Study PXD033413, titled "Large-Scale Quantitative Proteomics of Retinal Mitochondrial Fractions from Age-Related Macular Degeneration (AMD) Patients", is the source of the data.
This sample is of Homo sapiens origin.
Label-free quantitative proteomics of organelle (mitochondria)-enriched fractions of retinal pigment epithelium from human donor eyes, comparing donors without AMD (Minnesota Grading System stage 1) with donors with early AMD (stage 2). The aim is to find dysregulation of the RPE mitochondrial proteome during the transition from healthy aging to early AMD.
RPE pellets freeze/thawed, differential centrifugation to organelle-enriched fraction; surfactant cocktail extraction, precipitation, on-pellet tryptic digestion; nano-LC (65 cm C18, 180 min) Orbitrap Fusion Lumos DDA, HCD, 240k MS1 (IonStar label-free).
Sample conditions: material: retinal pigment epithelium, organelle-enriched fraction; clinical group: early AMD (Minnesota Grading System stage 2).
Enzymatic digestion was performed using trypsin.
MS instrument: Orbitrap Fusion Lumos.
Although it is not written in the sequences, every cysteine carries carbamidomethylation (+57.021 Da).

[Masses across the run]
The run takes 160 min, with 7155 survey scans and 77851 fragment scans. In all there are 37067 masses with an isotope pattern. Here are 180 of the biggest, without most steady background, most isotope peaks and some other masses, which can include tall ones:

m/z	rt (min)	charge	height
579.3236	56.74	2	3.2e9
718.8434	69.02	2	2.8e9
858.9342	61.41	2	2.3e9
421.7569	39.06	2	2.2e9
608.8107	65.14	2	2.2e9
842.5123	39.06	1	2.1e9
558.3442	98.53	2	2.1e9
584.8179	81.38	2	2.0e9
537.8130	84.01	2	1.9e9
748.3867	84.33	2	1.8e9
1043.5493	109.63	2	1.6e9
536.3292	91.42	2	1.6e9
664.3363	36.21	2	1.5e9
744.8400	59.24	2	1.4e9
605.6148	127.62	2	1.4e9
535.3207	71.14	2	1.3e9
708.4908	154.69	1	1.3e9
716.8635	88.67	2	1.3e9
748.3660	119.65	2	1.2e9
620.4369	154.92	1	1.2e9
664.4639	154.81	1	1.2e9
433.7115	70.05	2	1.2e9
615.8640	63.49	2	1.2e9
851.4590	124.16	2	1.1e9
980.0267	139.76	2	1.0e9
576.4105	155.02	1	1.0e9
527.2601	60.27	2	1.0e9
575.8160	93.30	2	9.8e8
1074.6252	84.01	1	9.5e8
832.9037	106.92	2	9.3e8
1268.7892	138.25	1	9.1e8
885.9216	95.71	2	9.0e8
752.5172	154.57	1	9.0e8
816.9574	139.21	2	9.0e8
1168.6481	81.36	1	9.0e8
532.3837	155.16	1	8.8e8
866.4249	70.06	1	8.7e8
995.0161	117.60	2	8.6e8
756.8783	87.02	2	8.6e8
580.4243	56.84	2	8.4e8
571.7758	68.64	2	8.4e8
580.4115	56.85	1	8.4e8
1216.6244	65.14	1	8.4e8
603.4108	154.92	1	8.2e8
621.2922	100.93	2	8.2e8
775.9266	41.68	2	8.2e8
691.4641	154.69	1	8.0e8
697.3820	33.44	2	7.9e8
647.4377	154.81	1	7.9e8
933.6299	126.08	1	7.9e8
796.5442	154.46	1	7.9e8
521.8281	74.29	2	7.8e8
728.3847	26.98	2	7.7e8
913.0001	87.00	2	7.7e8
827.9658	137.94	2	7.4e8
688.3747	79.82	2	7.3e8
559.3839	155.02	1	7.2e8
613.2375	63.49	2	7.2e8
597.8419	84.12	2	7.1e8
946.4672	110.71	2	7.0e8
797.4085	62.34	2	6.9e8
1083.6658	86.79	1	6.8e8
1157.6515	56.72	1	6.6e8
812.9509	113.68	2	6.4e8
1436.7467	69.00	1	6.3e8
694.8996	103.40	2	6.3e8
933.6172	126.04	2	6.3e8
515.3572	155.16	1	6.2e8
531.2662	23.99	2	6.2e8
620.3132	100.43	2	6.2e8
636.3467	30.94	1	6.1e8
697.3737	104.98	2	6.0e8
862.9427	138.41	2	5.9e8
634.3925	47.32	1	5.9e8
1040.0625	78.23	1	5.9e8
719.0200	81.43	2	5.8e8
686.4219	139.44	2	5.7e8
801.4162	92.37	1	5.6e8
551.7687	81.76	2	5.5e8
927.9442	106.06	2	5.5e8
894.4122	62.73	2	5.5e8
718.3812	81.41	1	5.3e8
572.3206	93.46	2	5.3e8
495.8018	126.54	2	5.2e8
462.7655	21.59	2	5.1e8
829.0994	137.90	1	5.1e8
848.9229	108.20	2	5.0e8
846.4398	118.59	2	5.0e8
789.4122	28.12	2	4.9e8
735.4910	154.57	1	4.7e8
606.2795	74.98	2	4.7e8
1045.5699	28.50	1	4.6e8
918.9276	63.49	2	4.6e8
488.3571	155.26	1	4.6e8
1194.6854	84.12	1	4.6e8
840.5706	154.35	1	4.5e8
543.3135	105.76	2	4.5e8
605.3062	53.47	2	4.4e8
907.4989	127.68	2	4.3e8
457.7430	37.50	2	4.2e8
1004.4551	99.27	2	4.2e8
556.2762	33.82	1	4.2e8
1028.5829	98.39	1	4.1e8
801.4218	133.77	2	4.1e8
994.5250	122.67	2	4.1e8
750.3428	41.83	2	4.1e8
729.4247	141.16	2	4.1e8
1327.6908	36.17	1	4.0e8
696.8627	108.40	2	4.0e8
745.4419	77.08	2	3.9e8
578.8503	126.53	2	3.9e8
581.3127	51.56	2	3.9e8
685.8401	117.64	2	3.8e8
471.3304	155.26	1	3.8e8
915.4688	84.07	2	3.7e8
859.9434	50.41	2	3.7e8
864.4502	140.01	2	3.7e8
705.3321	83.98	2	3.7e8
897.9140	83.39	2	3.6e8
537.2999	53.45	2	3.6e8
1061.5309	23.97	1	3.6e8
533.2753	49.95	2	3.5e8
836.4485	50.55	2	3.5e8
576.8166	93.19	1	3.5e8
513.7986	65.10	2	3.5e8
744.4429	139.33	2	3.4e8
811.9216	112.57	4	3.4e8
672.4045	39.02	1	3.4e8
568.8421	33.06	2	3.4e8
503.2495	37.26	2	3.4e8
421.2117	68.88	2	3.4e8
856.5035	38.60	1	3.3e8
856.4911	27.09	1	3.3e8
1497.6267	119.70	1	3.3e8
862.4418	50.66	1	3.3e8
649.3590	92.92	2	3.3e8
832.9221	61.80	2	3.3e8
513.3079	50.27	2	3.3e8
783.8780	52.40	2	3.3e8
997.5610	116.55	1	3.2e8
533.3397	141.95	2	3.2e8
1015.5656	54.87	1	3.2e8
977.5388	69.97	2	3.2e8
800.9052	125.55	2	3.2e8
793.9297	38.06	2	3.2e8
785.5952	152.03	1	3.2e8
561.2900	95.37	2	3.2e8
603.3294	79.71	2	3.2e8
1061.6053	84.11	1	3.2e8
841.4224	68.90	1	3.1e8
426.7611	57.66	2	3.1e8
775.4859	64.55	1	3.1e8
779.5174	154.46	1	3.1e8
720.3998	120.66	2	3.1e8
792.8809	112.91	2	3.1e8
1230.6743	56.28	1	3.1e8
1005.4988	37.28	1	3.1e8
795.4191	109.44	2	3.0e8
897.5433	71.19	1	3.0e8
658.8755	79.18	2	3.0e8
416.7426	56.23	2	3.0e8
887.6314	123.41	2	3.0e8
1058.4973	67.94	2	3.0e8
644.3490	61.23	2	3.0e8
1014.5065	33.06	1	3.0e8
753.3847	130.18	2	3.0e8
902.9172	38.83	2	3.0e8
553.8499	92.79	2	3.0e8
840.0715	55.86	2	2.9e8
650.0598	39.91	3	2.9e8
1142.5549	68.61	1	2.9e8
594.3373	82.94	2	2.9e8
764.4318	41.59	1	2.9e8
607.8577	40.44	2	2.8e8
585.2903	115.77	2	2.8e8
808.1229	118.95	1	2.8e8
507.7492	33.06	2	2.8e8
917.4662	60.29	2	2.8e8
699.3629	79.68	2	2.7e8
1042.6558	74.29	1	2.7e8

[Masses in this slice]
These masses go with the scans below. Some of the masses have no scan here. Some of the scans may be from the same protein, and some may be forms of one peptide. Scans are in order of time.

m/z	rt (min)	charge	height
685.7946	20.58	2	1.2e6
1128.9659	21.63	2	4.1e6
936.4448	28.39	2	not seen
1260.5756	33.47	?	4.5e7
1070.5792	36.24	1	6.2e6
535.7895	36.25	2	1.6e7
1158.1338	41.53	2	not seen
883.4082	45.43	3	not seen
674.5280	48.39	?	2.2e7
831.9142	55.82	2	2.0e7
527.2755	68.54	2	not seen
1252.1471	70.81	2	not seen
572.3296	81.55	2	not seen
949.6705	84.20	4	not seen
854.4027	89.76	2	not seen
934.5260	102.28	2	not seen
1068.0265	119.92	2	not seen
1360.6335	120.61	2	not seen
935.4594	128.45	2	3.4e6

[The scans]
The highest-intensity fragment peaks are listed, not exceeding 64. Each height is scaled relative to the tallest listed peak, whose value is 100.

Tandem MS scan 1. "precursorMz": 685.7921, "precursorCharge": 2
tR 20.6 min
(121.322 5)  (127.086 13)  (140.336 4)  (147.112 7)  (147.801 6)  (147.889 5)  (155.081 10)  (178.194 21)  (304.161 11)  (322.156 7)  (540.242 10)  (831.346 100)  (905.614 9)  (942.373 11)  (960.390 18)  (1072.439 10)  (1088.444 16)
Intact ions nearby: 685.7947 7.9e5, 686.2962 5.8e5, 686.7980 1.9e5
Fragment matches: {"304.161": "y2", "831.346": "y7", "960.390": "y8", "1088.444": "y9", "155.081": "b2", "540.242": "b5", "942.373": "y8-H2O", "127.086": "a2"}
Proposed peptide: GPQQEPGEDEER (90%)
Protein: Chloride intracellular channel protein 6 (CLIC6, Q96NY7)

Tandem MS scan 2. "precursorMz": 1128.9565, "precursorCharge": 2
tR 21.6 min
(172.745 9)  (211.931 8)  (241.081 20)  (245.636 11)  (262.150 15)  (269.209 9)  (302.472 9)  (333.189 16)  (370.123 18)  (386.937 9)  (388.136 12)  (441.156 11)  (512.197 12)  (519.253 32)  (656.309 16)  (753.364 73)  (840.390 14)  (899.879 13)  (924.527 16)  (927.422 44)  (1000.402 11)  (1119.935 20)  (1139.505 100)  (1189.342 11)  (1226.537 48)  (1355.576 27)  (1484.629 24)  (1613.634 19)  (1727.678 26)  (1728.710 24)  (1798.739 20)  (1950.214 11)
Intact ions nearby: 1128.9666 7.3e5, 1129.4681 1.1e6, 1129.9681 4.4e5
Fragment matches: {"262.150": "y2", "333.189": "y3", "519.253": "y5", "656.309": "y6", "753.364": "y7", "840.390": "y8", "927.422": "y9", "1139.505": "y11", "1226.537": "y12", "1355.576": "y13", "1484.629": "y14", "1727.678": "y17", "1798.739": "y18", "899.879": "y18 2+", "388.136": "b3", "241.081": "b2-H2O", "370.123": "b3-H2O", "441.156": "b4-H2O", "512.197": "b5-H2O", "1119.935": "p-H2O 2+"}
Proposed peptide: EEEAAGGEEESPDSSPHGEASR (99%)
Protein: Chloride intracellular channel protein 6 (CLIC6, Q96NY7)

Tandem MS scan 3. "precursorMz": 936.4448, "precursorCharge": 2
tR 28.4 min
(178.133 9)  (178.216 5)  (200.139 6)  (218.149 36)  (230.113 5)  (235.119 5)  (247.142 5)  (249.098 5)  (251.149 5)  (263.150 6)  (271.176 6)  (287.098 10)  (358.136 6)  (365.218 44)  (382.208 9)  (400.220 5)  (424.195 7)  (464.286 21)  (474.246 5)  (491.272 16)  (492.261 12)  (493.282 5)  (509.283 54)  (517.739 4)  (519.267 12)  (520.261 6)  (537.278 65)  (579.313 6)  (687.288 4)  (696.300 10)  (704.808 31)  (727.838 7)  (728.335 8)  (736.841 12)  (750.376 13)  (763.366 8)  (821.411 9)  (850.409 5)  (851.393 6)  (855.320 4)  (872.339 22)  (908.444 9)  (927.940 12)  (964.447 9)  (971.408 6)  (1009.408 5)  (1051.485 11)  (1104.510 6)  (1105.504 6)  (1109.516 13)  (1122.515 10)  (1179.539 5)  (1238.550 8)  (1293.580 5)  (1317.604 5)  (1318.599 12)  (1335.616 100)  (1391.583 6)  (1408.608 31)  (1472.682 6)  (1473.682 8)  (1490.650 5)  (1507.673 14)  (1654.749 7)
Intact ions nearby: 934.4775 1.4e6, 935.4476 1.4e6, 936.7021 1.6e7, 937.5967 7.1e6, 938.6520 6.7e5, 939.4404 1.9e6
Fragment matches: {"218.149": "y2", "365.218": "y3", "464.286": "y4", "579.313": "y5", "750.376": "y7", "821.411": "y8", "908.444": "y9", "1109.516": "y11", "1335.616": "y13", "1472.682": "y14", "736.841": "y14 2+", "851.393": "y16 2+", "400.220": "b4", "537.278": "b5", "763.366": "b7", "850.409": "b8", "964.447": "b9", "1051.485": "b10", "1122.515": "b11", "1179.539": "b12", "1293.580": "b13", "1408.608": "b14", "704.808": "b14 2+", "1507.673": "b15", "1654.749": "b16", "200.139": "y2-H2O", "1317.604": "y13-H2O", "1318.599": "y13-NH3", "727.838": "y14-H2O 2+", "382.208": "b4-H2O", "519.267": "b5-H2O", "1104.510": "b11-H2O", "1391.583": "b14-NH3", "696.300": "b14-NH3 2+", "1490.650": "b15-NH3", "509.283": "a5", "927.940": "p-NH3 2+", "230.113": "TQ internal", "235.119": "HP internal", "247.142": "VF internal", "287.098": "GND internal", "358.136": "AGND internal", "424.195": "GTQH internal", "728.335": "y14-H2O 2+ M+1", "1105.504": "b11-H2O M+1", "1473.682": "y14 M+1"}
Proposed peptide: LGTQHPESNSAGNDVFAK (99%)
Protein: Chloride intracellular channel protein 6 (CLIC6, Q96NY7)

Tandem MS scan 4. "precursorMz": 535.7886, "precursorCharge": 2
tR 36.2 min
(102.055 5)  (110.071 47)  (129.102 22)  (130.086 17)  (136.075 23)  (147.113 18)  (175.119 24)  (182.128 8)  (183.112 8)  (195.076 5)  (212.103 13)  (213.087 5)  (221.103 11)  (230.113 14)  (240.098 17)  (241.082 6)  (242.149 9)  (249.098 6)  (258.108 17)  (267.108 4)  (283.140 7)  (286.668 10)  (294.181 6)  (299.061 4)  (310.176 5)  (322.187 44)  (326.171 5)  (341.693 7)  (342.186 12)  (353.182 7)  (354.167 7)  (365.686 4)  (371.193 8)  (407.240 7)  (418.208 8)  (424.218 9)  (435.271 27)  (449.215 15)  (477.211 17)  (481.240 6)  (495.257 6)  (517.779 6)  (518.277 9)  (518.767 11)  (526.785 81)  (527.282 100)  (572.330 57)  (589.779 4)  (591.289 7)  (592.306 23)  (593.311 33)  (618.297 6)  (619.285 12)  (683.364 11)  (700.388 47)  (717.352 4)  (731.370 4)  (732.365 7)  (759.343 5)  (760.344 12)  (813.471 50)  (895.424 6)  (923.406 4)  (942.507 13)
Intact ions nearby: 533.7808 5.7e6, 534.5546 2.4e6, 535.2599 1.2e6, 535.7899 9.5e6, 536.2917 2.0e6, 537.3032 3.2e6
Fragment matches: {"175.119": "y1", "322.187": "y2", "435.271": "y3", "572.330": "y4", "286.668": "y4 2+", "700.388": "y5", "813.471": "y6", "407.240": "y6 2+", "942.507": "y7", "258.108": "b2", "371.193": "b3", "683.364": "y5-NH3", "342.186": "y5-NH3 2+", "240.098": "b2-H2O", "241.082": "b2-NH3", "353.182": "b3-H2O", "354.167": "b3-NH3", "481.240": "b4-H2O", "618.297": "b5-H2O", "619.285": "b5-NH3", "732.365": "b6-NH3", "230.113": "a2", "526.785": "p-H2O 2+", "527.282": "p-NH3 2+", "242.149": "IQ internal", "102.055": "imm(E)", "110.071": "imm(H)"}
Proposed peptide: QEIQHLFR (99%)
Protein: Dolichyl-diphosphooligosaccharide--protein glycosyltransferase subunit 2 (RPN2, P04844)

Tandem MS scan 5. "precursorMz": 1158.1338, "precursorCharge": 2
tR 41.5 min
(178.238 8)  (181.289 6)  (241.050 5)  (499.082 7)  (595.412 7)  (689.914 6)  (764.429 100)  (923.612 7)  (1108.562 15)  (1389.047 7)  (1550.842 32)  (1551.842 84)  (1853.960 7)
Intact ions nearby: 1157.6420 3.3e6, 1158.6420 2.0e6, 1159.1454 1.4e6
Fragment matches: no ion series assigned
Proposed peptide: no peptide assigned

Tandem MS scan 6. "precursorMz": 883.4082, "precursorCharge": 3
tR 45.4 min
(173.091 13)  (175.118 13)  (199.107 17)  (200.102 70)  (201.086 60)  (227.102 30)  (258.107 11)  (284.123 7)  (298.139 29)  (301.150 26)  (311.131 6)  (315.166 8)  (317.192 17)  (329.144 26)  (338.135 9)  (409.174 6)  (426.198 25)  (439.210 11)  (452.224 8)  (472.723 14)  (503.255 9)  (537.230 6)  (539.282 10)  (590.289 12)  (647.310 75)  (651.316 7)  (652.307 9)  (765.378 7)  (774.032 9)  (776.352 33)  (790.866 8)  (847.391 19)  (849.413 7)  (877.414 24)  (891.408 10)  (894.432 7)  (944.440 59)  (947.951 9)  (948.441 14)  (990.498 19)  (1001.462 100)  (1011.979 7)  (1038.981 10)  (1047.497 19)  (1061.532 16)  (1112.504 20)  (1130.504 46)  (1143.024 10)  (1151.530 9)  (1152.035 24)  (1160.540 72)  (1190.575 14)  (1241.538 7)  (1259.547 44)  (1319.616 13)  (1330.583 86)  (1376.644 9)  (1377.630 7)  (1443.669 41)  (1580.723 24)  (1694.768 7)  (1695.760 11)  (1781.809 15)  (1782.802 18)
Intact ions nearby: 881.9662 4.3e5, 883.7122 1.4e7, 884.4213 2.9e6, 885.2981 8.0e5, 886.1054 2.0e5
Fragment matches: {"175.118": "y1", "317.192": "y3", "503.255": "y5", "590.289": "y6", "647.310": "y7", "776.352": "y8", "847.391": "y9", "944.440": "y10", "472.723": "y10 2+", "1001.462": "y11", "1130.504": "y12", "1259.547": "y13", "1330.583": "y14", "1443.669": "y15", "1580.723": "y16", "790.866": "y16 2+", "1694.768": "y17", "1781.809": "y18", "891.408": "y18 2+", "947.951": "y19 2+", "1011.979": "y20 2+", "1047.497": "y21 2+", "1160.540": "y23 2+", "200.102": "b3", "329.144": "b4", "426.198": "b5", "1112.504": "y12-H2O", "1241.538": "y13-H2O", "1038.981": "y21-NH3 2+", "1151.530": "y23-H2O 2+", "1152.035": "y23-NH3 2+", "311.131": "b4-H2O", "537.230": "b6-H2O", "849.413": "b9-H2O", "301.150": "a4", "173.091": "AE-CO internal", "199.107": "EP-CO internal", "201.086": "AE internal", "227.102": "EP internal", "258.107": "AEG internal", "284.123": "EGP internal", "298.139": "AEP internal", "315.166": "LSN internal", "452.224": "LSNH internal", "539.282": "PEAQL internal", "1695.760": "y17 M+1", "1782.802": "y18 M+1"}
Proposed peptide: GAAEPEAQLSNHLAEEGPAEGSGEAAR (99%)
Protein: Chloride intracellular channel protein 6 (CLIC6, Q96NY7)

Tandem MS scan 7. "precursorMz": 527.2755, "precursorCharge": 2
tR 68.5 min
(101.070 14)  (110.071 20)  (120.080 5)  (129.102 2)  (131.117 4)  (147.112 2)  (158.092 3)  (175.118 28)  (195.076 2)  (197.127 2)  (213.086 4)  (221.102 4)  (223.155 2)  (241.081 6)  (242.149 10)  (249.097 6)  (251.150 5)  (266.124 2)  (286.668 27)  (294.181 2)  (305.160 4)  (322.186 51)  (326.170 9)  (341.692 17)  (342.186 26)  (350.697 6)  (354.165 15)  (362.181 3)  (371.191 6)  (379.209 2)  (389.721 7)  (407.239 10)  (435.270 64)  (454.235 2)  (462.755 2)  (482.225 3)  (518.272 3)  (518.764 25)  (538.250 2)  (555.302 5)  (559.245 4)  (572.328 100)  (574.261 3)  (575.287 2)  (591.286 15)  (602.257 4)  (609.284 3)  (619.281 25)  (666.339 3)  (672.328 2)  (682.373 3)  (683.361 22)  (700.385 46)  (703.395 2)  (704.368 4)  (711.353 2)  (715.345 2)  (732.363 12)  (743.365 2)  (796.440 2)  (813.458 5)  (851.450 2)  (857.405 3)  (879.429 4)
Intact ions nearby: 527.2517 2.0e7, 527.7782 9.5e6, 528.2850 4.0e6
Compared with scan 4, the neutral mass is about 17.03 Da lighter. Shared peaks include scan 4's y1, y2, y3, y4, y4 2+, y5 and y6 2+. Moved by the same mass: that scan's b2 to 241.081, b3 to 354.165.
Fragment matches: {"175.118": "y1", "322.186": "y2", "435.270": "y3", "572.328": "y4", "286.668": "y4 2+", "700.385": "y5", "350.697": "y5 2+", "407.239": "y6 2+", "241.081": "b2", "354.165": "b3", "482.225": "b4", "619.281": "b5", "732.363": "b6", "879.429": "b7", "158.092": "y1-NH3", "305.160": "y2-NH3", "555.302": "y4-NH3", "683.361": "y5-NH3", "342.186": "y5-NH3 2+", "796.440": "y6-NH3", "462.755": "y7-H2O 2+", "602.257": "b5-NH3", "715.345": "b6-NH3", "213.086": "a2", "326.170": "a3", "591.286": "a5", "704.368": "a6", "518.272": "p-H2O 2+", "518.764": "p-NH3 2+", "223.155": "HL-CO internal", "242.149": "IQ internal", "251.150": "HL internal", "266.124": "QH internal", "371.191": "EIQ internal", "379.209": "IQH internal", "101.070": "imm(Q)", "110.071": "imm(H)", "120.080": "imm(F)"}
Proposed peptide: (pyro)-QEIQHLFR (99%)
Protein: Dolichyl-diphosphooligosaccharide--protein glycosyltransferase subunit 2 (RPN2, P04844)
Probable co-eluting peptide: TGREDIANLADEFK (3+, m/z 526.93): y1 147.112, y2 294.181, y4 538.250, b5 559.245, y5 609.284, b6 672.328, b7 743.365, b8 857.405

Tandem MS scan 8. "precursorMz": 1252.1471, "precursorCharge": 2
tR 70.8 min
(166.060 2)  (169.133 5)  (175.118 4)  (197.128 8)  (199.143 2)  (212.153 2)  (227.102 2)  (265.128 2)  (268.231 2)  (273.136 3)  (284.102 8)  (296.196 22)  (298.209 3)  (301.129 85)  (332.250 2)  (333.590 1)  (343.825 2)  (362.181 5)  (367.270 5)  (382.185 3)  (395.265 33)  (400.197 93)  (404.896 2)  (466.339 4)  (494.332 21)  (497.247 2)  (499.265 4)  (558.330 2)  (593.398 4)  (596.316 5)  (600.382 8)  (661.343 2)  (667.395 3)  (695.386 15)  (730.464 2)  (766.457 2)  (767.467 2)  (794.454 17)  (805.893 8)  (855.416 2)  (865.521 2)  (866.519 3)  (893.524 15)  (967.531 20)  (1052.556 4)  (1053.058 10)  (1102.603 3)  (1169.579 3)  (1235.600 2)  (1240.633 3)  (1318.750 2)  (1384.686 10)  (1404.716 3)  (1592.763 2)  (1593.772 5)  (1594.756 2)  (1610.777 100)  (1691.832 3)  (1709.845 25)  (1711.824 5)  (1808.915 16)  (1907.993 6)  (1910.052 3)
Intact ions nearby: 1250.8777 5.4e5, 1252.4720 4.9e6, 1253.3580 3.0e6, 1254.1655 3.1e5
Fragment matches: {"175.118": "y1", "600.382": "y5", "967.531": "y8", "1169.579": "y10", "1240.633": "y11", "1384.686": "y13", "1610.777": "y15", "805.893": "y15 2+", "1709.845": "y16", "855.416": "y16 2+", "1808.915": "y17", "1907.993": "y18", "1052.556": "y20 2+", "301.129": "b2", "400.197": "b3", "497.247": "b4", "596.316": "b5", "695.386": "b6", "794.454": "b7", "893.524": "b8", "1592.763": "y15-H2O", "1691.832": "y16-H2O", "382.185": "b3-H2O", "273.136": "a2", "667.395": "a6", "766.457": "a7", "169.133": "VP-CO internal", "197.128": "VP internal", "199.143": "VV internal", "227.102": "PE internal", "296.196": "VPV internal", "395.265": "VPVV internal", "494.332": "PVVVV internal"}
Proposed peptide: YHVPVVVVPEGSASDTHEQAILR (99%)
Protein: Dolichyl-diphosphooligosaccharide--protein glycosyltransferase subunit 2 (RPN2, P04844)

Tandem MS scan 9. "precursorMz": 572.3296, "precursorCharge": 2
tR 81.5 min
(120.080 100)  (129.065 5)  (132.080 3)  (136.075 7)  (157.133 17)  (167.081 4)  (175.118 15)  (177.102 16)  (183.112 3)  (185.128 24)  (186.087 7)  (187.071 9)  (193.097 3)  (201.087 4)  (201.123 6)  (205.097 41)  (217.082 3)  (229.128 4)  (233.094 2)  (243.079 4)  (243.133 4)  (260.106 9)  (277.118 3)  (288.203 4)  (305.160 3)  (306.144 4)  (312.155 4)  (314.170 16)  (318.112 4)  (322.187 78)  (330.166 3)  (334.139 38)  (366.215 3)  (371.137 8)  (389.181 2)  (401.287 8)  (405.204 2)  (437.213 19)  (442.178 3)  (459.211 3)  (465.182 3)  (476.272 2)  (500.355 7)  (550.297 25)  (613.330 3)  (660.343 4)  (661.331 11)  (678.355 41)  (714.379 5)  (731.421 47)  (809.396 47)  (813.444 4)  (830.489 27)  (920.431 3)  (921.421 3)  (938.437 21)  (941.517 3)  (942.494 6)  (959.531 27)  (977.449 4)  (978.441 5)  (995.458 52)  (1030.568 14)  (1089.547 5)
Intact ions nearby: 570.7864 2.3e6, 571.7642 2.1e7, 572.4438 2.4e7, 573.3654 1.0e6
Fragment matches: {"175.118": "y1", "288.203": "y2", "401.287": "y3", "500.355": "y4", "731.421": "y6", "366.215": "y6 2+", "830.489": "y7", "959.531": "y8", "1030.568": "y9", "185.128": "b2", "314.170": "b3", "941.517": "y8-H2O", "157.133": "a2"}
Proposed peptide: LAEVCAVLLR (99%)
Protein: Bcl-2-related ovarian killer protein (BOK, Q9UMX3)
Probable co-eluting peptide: FGEMQLDFR (2+, m/z 571.77): b2 205.097, y2 322.187, b3 334.139, y3 437.213, b4 465.182, y4 550.297, y5 678.355, y6 809.396, y7 938.437, y8 995.458

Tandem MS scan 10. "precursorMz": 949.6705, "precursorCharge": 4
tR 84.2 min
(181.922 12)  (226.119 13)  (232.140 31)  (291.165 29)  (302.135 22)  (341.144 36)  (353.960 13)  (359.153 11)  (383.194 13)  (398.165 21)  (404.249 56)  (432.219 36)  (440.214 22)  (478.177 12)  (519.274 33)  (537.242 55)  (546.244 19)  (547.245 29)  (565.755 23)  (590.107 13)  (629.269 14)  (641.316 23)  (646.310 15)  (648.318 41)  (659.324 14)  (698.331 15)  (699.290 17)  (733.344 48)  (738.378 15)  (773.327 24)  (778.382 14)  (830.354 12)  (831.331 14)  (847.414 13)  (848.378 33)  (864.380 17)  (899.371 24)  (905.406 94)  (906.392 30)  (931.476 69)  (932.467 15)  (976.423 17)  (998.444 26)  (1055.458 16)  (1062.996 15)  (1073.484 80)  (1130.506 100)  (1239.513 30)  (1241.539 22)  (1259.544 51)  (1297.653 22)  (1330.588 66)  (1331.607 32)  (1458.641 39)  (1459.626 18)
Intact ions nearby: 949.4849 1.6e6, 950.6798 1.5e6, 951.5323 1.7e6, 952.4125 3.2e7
Fragment matches: {"232.140": "y2", "432.219": "y4", "547.245": "y5", "646.310": "y6", "733.344": "y7", "848.378": "y8", "905.406": "y9", "976.423": "y10", "1073.484": "y11", "537.242": "y11 2+", "1130.506": "y12", "565.755": "y12 2+", "1259.544": "y13", "1330.588": "y14", "1458.641": "y15", "1062.996": "y22 2+", "359.153": "b4", "773.327": "b8", "830.354": "b9", "998.444": "b11", "1055.458": "b12", "831.331": "y8-NH3", "1241.539": "y13-H2O", "341.144": "b4-H2O", "440.214": "b5-H2O", "1239.513": "b14-H2O", "226.119": "GPA internal", "302.135": "DSV internal", "383.194": "PLGD internal"}
Proposed peptide: VGDSVDAEGPAGDSVDAEGPLGDNIQAEGPAGDSVDAEGR (90%)
Protein: Chloride intracellular channel protein 6 (CLIC6, Q96NY7)

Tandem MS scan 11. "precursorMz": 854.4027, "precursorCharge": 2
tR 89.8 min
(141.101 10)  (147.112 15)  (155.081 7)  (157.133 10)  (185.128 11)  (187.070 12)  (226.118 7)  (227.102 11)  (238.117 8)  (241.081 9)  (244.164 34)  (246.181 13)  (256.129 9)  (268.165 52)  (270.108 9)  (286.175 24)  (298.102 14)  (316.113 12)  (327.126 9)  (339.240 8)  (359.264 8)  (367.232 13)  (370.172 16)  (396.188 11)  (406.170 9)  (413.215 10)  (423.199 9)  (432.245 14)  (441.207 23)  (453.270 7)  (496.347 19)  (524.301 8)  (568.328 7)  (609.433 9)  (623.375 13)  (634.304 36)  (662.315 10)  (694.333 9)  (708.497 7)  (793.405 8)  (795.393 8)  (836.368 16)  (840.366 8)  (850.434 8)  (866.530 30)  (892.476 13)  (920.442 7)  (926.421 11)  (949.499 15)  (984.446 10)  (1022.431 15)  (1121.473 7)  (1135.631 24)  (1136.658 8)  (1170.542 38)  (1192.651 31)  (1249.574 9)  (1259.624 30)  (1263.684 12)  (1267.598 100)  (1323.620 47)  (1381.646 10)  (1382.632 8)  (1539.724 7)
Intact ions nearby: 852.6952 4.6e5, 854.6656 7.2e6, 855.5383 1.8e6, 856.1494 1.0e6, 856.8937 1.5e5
Fragment matches: {"147.112": "y1", "246.181": "y2", "432.245": "y4", "694.333": "y6", "795.393": "y7", "926.421": "y8", "1170.542": "y10", "1267.598": "y11", "634.304": "y11 2+", "1381.646": "y12", "1539.724": "y14", "226.118": "b3", "441.207": "b5", "1249.574": "y11-H2O", "423.199": "b5-H2O", "141.101": "a2", "413.215": "a5", "238.117": "PGT-H2O internal", "256.129": "PGT internal", "370.172": "PGTN internal"}
Proposed peptide: APGTNPPFMTFDGEVK (99%)
Protein: Chloride intracellular channel protein 6 (CLIC6, Q96NY7)

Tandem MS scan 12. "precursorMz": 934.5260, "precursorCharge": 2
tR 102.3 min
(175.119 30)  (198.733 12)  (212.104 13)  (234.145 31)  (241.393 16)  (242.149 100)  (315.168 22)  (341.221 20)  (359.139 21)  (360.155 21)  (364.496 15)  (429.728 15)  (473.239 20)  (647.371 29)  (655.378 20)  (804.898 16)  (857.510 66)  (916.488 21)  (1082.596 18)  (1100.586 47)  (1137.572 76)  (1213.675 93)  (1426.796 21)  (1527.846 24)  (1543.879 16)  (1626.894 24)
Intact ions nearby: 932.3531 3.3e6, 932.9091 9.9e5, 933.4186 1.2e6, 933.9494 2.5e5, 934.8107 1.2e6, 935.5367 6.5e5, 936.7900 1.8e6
Fragment matches: {"647.371": "y6", "857.510": "y8", "1100.586": "y10", "1213.675": "y11", "1426.796": "y13", "1527.846": "y14", "1626.894": "y15", "242.149": "b2", "341.221": "b3", "655.378": "b6", "1082.596": "y10-H2O", "315.168": "VTN internal"}
Proposed peptide: LQVTNVLS(fo)QPLTQATVK (40%)
Protein: Dolichyl-diphosphooligosaccharide--protein glycosyltransferase subunit 2 (RPN2, P04844), if the peptide is right

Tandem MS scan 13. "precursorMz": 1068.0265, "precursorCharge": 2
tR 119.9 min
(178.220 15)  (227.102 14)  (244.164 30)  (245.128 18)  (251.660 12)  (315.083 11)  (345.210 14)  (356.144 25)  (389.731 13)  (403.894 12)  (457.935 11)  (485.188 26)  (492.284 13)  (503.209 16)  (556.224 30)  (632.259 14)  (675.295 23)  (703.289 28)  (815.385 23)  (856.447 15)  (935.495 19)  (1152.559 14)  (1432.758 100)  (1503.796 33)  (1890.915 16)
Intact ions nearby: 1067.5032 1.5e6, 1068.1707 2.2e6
Fragment matches: {"244.164": "y2", "345.210": "y3", "492.284": "y4", "1432.758": "y13", "1503.796": "y14", "1890.915": "y17", "245.128": "b2", "503.209": "b4", "632.259": "b5", "703.289": "b6", "675.295": "a6", "227.102": "PE internal", "356.144": "PEE internal", "485.188": "PEEE internal", "556.224": "PEEEA internal"}
Proposed peptide: FPEEEAPSTVLSQN(deam)LFTPK (65%); else FPEEEAPSTVLSQ(deam)NLFTPK (20%)
Protein: Dolichyl-diphosphooligosaccharide--protein glycosyltransferase subunit 2 (RPN2, P04844)

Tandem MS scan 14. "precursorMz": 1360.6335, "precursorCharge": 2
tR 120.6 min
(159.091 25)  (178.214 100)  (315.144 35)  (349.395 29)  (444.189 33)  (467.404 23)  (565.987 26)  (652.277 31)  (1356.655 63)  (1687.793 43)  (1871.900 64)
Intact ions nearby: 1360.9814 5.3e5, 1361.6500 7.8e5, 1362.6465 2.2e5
Fragment matches: {"1356.655": "y13", "1687.793": "y16", "1871.900": "y18", "315.144": "b2", "444.189": "b3", "159.091": "imm(W)"}
Proposed peptide: WQELEYPSPAYPAFACGSGYVISK (60%)
Protein: UDP-GalNAc:beta-1,3-N-acetylgalactosaminyltransferase 2 (B3GALNT2, Q8NCR0), if the peptide is right

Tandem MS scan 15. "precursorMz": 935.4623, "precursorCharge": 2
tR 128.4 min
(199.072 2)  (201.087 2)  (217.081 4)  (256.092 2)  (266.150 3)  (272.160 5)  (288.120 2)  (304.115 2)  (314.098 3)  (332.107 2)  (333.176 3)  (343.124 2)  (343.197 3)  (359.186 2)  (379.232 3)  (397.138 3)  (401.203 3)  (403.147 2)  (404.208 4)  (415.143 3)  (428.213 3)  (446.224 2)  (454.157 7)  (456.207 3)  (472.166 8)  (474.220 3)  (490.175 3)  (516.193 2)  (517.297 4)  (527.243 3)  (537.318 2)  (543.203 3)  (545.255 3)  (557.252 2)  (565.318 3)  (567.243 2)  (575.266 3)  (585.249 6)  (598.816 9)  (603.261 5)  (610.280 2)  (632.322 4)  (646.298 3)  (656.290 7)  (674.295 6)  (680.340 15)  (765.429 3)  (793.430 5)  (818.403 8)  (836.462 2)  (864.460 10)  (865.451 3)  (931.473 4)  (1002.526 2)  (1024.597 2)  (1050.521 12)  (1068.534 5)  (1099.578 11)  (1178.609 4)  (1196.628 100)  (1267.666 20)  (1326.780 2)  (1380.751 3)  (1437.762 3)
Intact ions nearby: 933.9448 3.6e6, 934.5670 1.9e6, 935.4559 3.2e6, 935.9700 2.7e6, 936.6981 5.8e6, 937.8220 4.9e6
Fragment matches: {"333.176": "y3", "404.208": "y4", "517.297": "y5", "632.322": "y6", "818.403": "y7", "931.473": "y8", "1002.526": "y9", "1099.578": "y10", "1196.628": "y11", "598.816": "y11 2+", "1267.666": "y12", "1380.751": "y13", "1437.762": "y14", "217.081": "b2", "332.107": "b3", "490.175": "b5", "603.261": "b6", "674.295": "b7", "1178.609": "y11-H2O", "199.072": "b2-H2O", "314.098": "b3-H2O", "415.143": "b4-H2O", "472.166": "b5-H2O", "585.249": "b6-H2O", "656.290": "b7-H2O", "304.115": "a3", "575.266": "a6", "646.298": "a7", "266.150": "APP internal", "272.160": "TGL internal", "343.197": "TGLA internal", "379.232": "LAPP internal", "680.340": "PPALWD internal"}
Proposed peptide: ESDTGLAPPALWDLAADK (99%)
Protein: 26S proteasome regulatory subunit 7 (PSMC2, P35998)

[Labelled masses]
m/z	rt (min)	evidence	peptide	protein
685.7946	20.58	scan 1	GPQQEPGEDEER	CLIC6
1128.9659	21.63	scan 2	EEEAAGGEEESPDSSPHGEASR	CLIC6
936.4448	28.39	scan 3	LGTQHPESNSAGNDVFAK	CLIC6
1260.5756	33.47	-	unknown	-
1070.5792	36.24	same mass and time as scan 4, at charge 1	QEIQHLFR	RPN2
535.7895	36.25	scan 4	QEIQHLFR	RPN2
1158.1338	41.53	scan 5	unknown	-
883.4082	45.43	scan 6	GAAEPEAQLSNHLAEEGPAEGSGEAAR	CLIC6
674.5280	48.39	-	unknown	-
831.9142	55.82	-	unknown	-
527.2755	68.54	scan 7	(pyro)-QEIQHLFR	RPN2
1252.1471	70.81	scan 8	YHVPVVVVPEGSASDTHEQAILR	RPN2
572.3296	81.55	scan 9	LAEVCAVLLR	BOK
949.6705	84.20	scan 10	VGDSVDAEGPAGDSVDAEGPLGDNIQAEGPAGDSVDAEGR	CLIC6
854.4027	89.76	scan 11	APGTNPPFMTFDGEVK	CLIC6
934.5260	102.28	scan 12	LQVTNVLS(fo)QPLTQATVK (only a guess)	RPN2, if the peptide is right
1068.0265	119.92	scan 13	FPEEEAPSTVLSQN(deam)LFTPK (site uncertain)	RPN2
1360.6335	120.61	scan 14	WQELEYPSPAYPAFACGSGYVISK (uncertain)	B3GALNT2, if the peptide is right
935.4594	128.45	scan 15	ESDTGLAPPALWDLAADK	PSMC2

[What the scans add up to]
- Scans 1, 2, 3, 6, 10 and 11: 6 peptides of Chloride intracellular channel protein 6 (CLIC6, Q96NY7). These scans cover residues 186-225, 362-373, 383-431, 522-537 and 559-576 of its 704 residues.
- Scans 4, 7, 8 and 13: 3 peptides of Dolichyl-diphosphooligosaccharide--protein glycosyltransferase subunit 2 (RPN2, P04844). These scans cover residues 267-289 and 505-531 of its 631 residues. Scan 12 may belong here too.